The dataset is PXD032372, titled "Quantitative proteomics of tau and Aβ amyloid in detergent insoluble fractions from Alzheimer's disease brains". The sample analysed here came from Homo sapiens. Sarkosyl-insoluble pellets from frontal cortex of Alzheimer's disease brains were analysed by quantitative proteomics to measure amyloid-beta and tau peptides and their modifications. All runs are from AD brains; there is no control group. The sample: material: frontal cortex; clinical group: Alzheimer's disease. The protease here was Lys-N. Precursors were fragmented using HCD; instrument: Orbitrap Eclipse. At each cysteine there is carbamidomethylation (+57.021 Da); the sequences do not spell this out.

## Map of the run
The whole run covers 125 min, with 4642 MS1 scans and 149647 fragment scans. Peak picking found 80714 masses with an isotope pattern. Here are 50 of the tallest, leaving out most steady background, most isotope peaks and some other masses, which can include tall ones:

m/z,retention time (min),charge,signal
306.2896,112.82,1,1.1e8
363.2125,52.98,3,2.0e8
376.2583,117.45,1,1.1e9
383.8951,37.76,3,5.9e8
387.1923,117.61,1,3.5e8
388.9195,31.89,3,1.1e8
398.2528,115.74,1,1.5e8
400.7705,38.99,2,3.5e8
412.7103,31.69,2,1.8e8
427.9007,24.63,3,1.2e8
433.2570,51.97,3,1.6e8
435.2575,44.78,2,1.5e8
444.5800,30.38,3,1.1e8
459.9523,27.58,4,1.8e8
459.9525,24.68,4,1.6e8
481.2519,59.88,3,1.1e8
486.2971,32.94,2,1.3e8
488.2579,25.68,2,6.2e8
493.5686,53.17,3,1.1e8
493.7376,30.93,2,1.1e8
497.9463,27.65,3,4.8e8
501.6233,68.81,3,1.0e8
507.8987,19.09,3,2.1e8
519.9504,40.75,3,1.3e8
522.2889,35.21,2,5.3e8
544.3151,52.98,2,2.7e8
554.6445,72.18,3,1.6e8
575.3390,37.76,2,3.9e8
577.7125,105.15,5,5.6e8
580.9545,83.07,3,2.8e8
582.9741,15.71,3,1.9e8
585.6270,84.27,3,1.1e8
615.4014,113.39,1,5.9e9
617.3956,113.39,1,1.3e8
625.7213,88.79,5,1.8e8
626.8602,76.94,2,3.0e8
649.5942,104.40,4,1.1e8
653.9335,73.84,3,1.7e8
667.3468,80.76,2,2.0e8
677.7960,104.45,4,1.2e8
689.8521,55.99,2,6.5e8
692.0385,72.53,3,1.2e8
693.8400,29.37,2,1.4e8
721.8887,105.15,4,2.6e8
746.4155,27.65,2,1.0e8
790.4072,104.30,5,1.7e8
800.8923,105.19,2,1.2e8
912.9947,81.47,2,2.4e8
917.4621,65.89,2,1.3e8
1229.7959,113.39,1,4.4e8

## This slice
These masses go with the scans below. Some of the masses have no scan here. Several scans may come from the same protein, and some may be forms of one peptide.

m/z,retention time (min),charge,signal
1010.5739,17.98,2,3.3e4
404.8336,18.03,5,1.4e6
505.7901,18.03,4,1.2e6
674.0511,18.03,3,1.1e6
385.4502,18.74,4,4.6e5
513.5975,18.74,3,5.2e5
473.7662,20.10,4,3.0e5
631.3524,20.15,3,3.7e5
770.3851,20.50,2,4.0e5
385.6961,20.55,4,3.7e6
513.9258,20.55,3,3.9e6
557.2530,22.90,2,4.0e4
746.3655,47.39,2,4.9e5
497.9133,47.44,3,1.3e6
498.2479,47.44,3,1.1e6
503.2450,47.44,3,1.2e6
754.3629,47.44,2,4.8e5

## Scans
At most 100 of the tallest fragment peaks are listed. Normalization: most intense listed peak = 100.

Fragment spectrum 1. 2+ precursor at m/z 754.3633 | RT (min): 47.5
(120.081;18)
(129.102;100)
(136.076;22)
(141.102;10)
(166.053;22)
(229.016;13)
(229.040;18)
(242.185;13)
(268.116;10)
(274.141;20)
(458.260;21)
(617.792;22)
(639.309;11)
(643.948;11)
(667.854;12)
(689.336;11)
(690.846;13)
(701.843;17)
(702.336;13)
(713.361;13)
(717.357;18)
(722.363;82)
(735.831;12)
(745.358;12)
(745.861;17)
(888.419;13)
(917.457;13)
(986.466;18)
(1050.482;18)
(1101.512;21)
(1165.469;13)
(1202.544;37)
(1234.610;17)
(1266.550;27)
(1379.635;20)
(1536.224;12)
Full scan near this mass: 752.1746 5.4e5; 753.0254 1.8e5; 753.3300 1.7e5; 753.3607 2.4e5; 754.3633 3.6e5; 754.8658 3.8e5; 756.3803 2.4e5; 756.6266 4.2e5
Assigned peaks: 242.185 is b2; 274.141 is y3; 458.260 is b4; 617.792 is b10^2; 701.843 is b12^2; 717.357 is b6; 722.363 is precursor-64^2; 745.358 is precursor-18^2; 745.861 is precursor-17^2; 1050.482 is y9; 1202.544 is y11-64; 1234.610 is b10; 1266.550 is y11; 1379.635 is y12
Best hit: KLTDCVVM[Oxidation]RDPAS - 0.99
Protein: Heterogeneous nuclear ribonucleoproteins A2/B1 (HNRNPA2B1, P22626)

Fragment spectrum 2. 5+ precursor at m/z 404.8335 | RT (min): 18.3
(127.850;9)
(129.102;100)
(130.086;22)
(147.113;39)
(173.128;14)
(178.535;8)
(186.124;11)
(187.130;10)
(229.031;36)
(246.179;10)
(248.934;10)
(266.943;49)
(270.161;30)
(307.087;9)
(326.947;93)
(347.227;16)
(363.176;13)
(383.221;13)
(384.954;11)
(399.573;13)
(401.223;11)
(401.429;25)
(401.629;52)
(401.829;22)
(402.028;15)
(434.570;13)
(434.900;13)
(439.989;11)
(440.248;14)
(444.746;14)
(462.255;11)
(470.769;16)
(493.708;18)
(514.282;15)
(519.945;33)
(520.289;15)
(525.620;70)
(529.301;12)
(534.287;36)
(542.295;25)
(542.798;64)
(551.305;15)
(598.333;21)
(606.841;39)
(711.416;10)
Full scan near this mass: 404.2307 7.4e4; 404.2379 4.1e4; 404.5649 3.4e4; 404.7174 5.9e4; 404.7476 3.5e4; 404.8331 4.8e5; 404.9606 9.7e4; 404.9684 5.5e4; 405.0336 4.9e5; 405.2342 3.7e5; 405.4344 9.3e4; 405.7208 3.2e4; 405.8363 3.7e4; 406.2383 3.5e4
Assigned peaks: 129.102 is y1-18; 130.086 is y1-17; 147.113 is y1; 246.179 is y2; 270.161 is y8^3; 347.227 is y3; 363.176 is int. PGAH; 401.429 is precursor-17^5; 401.629 is precursor-17^5 isotope; 401.829 is precursor-17^5 2nd isotope; 402.028 is precursor-17^5 3rd isotope; 462.255 is b8-17^2; 470.769 is b8^2; 514.282 is b9^2; 525.620 is b15^3; 534.287 is b10-17^2; 542.798 is b10^2; 598.333 is b11-17^2; 606.841 is b11^2; 711.416 is y7
Best hit: KRAVAREESGKPGAHVTVK - 0.99
Protein: Heterogeneous nuclear ribonucleoproteins A2/B1 (HNRNPA2B1, P22626)

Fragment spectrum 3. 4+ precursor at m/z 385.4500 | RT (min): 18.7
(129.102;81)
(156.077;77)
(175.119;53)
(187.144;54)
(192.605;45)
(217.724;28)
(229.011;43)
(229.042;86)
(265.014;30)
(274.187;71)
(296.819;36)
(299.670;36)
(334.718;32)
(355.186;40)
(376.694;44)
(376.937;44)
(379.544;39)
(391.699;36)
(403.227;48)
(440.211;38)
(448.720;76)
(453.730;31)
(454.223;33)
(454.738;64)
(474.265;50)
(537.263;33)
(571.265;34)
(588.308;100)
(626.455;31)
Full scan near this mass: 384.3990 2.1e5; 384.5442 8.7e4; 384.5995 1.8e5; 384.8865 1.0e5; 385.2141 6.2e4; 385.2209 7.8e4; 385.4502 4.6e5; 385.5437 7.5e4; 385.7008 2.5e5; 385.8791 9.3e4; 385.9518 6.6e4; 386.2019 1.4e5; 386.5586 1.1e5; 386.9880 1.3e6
Assigned peaks: 175.119 is y1; 274.187 is y2; 391.699 is y7^2; 403.227 is y3; 440.211 is y8-17^2; 448.720 is y8^2; 474.265 is y4; 588.308 is y5
Best hit: KYHTINGHNAEVR - 0.99
Protein: Heterogeneous nuclear ribonucleoproteins A2/B1 (HNRNPA2B1, P22626)

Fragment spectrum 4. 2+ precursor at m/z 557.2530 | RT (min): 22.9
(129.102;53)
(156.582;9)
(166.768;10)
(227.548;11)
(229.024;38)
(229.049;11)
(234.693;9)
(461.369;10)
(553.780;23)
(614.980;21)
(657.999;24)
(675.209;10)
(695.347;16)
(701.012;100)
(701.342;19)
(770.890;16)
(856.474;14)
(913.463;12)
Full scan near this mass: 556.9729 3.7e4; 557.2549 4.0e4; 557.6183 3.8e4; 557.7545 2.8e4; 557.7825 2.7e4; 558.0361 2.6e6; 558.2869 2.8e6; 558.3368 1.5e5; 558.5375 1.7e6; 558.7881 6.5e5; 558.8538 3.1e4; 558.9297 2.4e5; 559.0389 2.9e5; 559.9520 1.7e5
Assigned peaks: none
Best hit: not identified

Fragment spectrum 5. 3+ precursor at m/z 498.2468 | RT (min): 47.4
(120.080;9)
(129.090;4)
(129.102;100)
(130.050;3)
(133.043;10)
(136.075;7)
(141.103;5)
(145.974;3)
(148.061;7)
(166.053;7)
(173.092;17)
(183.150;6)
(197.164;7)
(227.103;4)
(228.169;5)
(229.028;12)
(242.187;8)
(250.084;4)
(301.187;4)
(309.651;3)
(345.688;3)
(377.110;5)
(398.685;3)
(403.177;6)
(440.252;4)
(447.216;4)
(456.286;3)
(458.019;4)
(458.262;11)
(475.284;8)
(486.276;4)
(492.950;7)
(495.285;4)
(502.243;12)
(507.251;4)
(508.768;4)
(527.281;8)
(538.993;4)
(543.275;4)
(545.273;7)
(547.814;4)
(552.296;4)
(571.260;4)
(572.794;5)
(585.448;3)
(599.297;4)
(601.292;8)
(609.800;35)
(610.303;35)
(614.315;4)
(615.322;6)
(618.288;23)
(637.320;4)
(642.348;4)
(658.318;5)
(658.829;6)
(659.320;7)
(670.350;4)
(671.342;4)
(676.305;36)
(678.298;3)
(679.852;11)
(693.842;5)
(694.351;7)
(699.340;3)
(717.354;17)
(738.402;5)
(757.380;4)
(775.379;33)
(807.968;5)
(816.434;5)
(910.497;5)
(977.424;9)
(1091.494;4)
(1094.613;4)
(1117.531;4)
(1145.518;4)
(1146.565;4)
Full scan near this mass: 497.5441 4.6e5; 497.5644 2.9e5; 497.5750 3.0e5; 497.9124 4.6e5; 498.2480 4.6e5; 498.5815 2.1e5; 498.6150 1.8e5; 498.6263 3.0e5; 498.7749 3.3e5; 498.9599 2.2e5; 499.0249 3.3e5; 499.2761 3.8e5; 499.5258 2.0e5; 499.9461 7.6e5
Assigned peaks: 133.043 is C(cam) immonium; 242.187 is b2; 309.651 is b5^2; 377.110 is int. TDC; 403.177 is int. MRD; 440.252 is b4-18; 458.262 is b4; 502.243 is int. VMRD; 543.275 is b9-18^2; 545.273 is y5; 552.296 is b9^2; 601.292 is b10-17^2; 609.800 is b10^2; 610.303 is b10^2 isotope; 618.288 is b5; 658.318 is b11^2; 676.305 is y6; 693.842 is b12^2; 699.340 is b6-18; 717.354 is b6; 757.380 is y7-18; 775.379 is y7; 816.434 is b7
Best hit: KLTDCVVMRDPAS via the M+1 peak - 0.99
Protein: Heterogeneous nuclear ribonucleoproteins A2/B1 (HNRNPA2B1, P22626)

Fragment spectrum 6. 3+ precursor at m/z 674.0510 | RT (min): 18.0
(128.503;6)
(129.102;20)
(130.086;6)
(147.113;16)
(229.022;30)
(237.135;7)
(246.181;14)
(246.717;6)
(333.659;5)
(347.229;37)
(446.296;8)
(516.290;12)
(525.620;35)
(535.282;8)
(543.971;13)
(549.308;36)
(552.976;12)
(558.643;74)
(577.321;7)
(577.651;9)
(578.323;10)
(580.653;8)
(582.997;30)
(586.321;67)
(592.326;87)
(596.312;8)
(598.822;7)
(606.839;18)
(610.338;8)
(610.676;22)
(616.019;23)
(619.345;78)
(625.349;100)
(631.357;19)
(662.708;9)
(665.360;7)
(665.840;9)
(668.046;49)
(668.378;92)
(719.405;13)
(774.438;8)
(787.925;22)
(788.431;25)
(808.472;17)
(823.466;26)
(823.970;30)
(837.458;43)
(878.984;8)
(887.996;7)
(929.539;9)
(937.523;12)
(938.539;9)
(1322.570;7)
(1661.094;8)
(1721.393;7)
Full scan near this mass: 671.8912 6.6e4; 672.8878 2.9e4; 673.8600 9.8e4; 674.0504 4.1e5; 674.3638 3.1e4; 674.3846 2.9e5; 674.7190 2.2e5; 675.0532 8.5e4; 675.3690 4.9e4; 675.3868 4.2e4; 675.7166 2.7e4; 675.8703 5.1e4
The same neutral mass as scan 2, at another charge and at about the same time. Shared peaks include scan 2's b11^2, y1, y2 and y3.
Assigned peaks: 129.102 is y1-18; 130.086 is y1-17; 147.113 is y1; 246.181 is y2; 347.229 is y3; 446.296 is y4; 606.839 is b11^2; 631.357 is y18^3; 668.046 is precursor-18^3; 668.378 is precursor-17^3; 719.405 is b14^2; 787.925 is b15^2; 788.431 is b15^2 isotope; 808.472 is y8; 837.458 is b16^2; 878.984 is b17-18^2; 887.996 is b17^2; 937.523 is b18^2
Best hit: KRAVAREESGKPGAHVTVK - 0.90
Protein: Heterogeneous nuclear ribonucleoproteins A2/B1 (HNRNPA2B1, P22626)

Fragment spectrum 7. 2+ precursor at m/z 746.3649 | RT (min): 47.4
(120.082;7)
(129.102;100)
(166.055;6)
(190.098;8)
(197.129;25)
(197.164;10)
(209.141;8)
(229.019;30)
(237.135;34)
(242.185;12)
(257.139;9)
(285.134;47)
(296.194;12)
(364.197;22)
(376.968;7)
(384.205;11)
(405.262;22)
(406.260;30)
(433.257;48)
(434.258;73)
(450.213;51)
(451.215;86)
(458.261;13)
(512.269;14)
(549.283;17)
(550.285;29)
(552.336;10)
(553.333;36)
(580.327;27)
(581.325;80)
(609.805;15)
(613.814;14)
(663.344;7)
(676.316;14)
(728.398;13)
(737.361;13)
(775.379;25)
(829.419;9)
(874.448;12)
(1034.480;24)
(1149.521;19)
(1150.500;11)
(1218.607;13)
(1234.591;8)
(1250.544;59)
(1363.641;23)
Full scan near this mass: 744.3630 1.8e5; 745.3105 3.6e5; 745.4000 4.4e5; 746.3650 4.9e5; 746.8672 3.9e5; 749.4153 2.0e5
Against scan 1, this peptide measures about 16.00 Da lighter. The peaks in common include scan 1's b2 and b4. Shifted by that mass, divided by the ion's charge: that scan's b10 to 1218.607, b10^2 to 609.805, y9 to 1034.480, y11 to 1250.544, y12 to 1363.641.
Assigned peaks: 242.185 is b2; 458.261 is b4; 609.805 is b10^2; 676.316 is y6; 737.361 is precursor-18^2; 775.379 is y7; 874.448 is y8; 1034.480 is y9; 1149.521 is y10; 1218.607 is b10; 1250.544 is y11; 1363.641 is y12
Best hit: KLTDCVVMRDPAS - 0.99
Protein: Heterogeneous nuclear ribonucleoproteins A2/B1 (HNRNPA2B1, P22626)

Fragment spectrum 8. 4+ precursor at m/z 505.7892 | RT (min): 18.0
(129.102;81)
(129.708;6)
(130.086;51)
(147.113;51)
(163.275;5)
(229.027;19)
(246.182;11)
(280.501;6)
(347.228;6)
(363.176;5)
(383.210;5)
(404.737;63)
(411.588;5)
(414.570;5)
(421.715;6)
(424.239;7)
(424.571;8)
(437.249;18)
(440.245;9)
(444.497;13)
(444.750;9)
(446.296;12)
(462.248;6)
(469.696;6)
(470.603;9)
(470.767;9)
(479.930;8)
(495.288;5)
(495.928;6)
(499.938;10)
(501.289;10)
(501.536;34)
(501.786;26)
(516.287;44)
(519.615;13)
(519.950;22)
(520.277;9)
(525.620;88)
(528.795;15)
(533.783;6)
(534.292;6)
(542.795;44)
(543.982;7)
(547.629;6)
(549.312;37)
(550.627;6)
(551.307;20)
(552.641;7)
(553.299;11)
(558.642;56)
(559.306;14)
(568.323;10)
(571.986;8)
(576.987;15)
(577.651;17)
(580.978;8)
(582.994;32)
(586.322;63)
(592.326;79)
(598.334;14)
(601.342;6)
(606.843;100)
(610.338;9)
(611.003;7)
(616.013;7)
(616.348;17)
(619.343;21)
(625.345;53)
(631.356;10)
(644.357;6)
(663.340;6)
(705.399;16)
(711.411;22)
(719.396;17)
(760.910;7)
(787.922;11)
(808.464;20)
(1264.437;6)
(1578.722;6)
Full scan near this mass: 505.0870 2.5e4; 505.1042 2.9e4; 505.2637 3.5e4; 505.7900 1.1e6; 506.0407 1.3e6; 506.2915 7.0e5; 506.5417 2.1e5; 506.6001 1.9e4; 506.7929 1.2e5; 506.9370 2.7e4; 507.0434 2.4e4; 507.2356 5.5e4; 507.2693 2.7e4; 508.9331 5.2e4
The same neutral mass as scan 2, in a different charge state and at about the same time. The peaks in common include that scan's b8^2, b10^2, b11^2, b15^3, y1, y2, y3 and y7.
Assigned peaks: 129.102 is y1-18; 130.086 is y1-17; 147.113 is y1; 246.182 is y2; 347.228 is y3; 363.176 is int. PGAH; 404.737 is y8^2; 437.249 is b12^3; 446.296 is y4; 462.248 is int. PGAHV; 470.767 is b8^2; 479.930 is b14^3; 501.289 is precursor-18^4; 501.536 is precursor-17^4; 501.786 is precursor-17^4 isotope; 525.620 is b15^3; 533.783 is b10-18^2; 542.795 is b10^2; 558.642 is b16^3; 592.326 is b17^3; 598.334 is b11-17^2; 606.843 is b11^2; 625.345 is b18^3; 631.356 is y18^3; 711.411 is y7; 719.396 is b14^2; 787.922 is b15^2; 808.464 is y8
Best hit: KRAVAREESGKPGAHVTVK - 0.99
Protein: Heterogeneous nuclear ribonucleoproteins A2/B1 (HNRNPA2B1, P22626)

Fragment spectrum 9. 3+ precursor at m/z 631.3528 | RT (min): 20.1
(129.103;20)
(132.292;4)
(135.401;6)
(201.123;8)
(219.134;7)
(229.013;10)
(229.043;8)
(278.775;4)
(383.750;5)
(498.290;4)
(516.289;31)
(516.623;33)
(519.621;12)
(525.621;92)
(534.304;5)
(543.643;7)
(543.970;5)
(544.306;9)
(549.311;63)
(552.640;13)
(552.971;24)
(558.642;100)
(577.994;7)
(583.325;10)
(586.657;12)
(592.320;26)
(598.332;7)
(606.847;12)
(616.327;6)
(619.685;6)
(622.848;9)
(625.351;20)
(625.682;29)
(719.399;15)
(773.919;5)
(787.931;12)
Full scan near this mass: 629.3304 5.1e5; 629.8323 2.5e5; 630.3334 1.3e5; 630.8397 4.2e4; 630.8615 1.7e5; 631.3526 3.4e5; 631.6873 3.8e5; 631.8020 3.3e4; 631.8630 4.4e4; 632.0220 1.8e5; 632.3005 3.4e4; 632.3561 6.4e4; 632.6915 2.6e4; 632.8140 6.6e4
Relative to scan 8, the neutral mass is about 128.09 Da lighter. The peaks in common include scan 8's b11^2, b14^2 and b15^2. Shifted by that mass: that scan's y3 to 219.134 (y2 here), y7 to 583.325 (y6 here).
Assigned peaks: 201.123 is y2-18; 219.134 is y2; 583.325 is y6; 598.332 is b11-17^2; 606.847 is b11^2; 625.351 is precursor-18^3; 625.682 is precursor-17^3; 719.399 is b14^2; 787.931 is b15^2
Best hit: KRAVAREESGKPGAHVTV - 0.90
Protein: Heterogeneous nuclear ribonucleoproteins A2/B1 (HNRNPA2B1, P22626)

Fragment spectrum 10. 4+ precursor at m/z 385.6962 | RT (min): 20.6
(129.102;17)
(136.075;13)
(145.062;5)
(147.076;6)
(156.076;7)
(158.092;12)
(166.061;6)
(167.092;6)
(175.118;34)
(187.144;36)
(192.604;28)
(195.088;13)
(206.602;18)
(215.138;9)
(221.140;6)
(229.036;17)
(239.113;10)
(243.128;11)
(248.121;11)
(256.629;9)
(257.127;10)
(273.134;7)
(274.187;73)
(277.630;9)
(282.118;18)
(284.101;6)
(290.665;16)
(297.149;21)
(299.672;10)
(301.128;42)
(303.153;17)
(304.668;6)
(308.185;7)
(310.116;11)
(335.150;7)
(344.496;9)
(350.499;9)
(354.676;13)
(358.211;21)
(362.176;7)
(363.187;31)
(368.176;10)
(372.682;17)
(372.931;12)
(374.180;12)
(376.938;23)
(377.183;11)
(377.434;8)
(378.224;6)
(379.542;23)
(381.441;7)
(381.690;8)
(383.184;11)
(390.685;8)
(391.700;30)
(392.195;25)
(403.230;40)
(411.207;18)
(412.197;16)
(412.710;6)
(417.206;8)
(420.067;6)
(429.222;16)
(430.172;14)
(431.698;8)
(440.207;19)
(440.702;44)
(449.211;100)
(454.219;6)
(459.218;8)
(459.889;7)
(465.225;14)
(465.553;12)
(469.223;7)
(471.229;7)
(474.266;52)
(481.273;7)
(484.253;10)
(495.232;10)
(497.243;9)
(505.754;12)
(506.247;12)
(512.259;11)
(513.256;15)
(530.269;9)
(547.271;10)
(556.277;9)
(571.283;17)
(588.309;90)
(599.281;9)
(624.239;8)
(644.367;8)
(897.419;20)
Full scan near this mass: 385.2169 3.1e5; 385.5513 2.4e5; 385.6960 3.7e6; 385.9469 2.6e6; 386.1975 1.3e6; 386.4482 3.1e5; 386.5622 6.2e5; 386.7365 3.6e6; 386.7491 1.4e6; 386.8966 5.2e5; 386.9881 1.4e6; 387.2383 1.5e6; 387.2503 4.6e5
Relative to scan 3, the neutral mass is about 0.98 Da heavier. The peaks in common include that scan's y1, y2, y3, y4, y5 and y7^2. Moved by the same mass, divided by the ion's charge: scan 3's y8^2 to 449.211.
Assigned peaks: 136.075 is Y immonium; 158.092 is y1-17; 167.092 is int. GH-28; 175.118 is y1; 187.144 is int. TI-28; 195.088 is int. GH; 206.602 is b3-17^2; 215.138 is int. TI; 239.113 is int. HT; 257.127 is b4-17^2; 273.134 is int. YH-28; 274.187 is y2; 301.128 is int. YH; 310.116 is int. N[Deamidated]GH; 354.676 is y6-17^2; 363.187 is y6^2; 381.441 is precursor-17^4; 381.690 is precursor-17^4 isotope; 383.184 is y7-17^2; 391.700 is y7^2; 403.230 is y3; 412.197 is b3-17; 429.222 is b3; 440.207 is y8-18^2; 440.702 is y8-17^2; 449.211 is y8^2; 471.229 is y12^3; 474.266 is y4; 497.243 is y9-17^2; 505.754 is y9^2; 512.259 is b4-18; 530.269 is b4; 547.271 is y10-18^2; 556.277 is y10^2; 571.283 is y5-17; 588.309 is y5; 897.419 is y8
Best hit: KYHTIN[Deamidated]GHNAEVR - 0.98
Protein: Heterogeneous nuclear ribonucleoproteins A2/B1 (HNRNPA2B1, P22626)

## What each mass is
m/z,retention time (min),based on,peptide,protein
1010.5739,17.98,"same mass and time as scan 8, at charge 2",KRAVAREESGKPGAHVTVK,HNRNPA2B1
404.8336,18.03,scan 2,KRAVAREESGKPGAHVTVK,HNRNPA2B1
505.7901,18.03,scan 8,KRAVAREESGKPGAHVTVK,HNRNPA2B1
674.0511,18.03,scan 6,KRAVAREESGKPGAHVTVK,HNRNPA2B1
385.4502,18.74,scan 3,KYHTINGHNAEVR,HNRNPA2B1
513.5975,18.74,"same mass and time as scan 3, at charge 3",KYHTINGHNAEVR,HNRNPA2B1
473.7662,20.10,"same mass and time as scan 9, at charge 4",KRAVAREESGKPGAHVTV,HNRNPA2B1
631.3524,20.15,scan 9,KRAVAREESGKPGAHVTV,HNRNPA2B1
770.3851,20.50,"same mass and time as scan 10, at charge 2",KYHTIN[Deamidated]GHNAEVR,HNRNPA2B1
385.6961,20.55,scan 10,KYHTIN[Deamidated]GHNAEVR,HNRNPA2B1
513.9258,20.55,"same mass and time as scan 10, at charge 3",KYHTIN[Deamidated]GHNAEVR,HNRNPA2B1
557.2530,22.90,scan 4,unassigned,-
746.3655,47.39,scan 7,KLTDCVVMRDPAS,HNRNPA2B1
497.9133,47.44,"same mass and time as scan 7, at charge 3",KLTDCVVMRDPAS,HNRNPA2B1
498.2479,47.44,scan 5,KLTDCVVMRDPAS via the M+1 peak,HNRNPA2B1
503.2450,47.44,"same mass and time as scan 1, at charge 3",KLTDCVVM[Oxidation]RDPAS,HNRNPA2B1
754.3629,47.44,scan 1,KLTDCVVM[Oxidation]RDPAS,HNRNPA2B1

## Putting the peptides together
- Scans 1, 2, 3, 5, 6, 7, 8, 9 and 10: 4 peptides of Heterogeneous nuclear ribonucleoproteins A2/B1 (HNRNPA2B1, P22626). These scans cover residues 46-58, 94-112 and 173-185 of its 353 residues.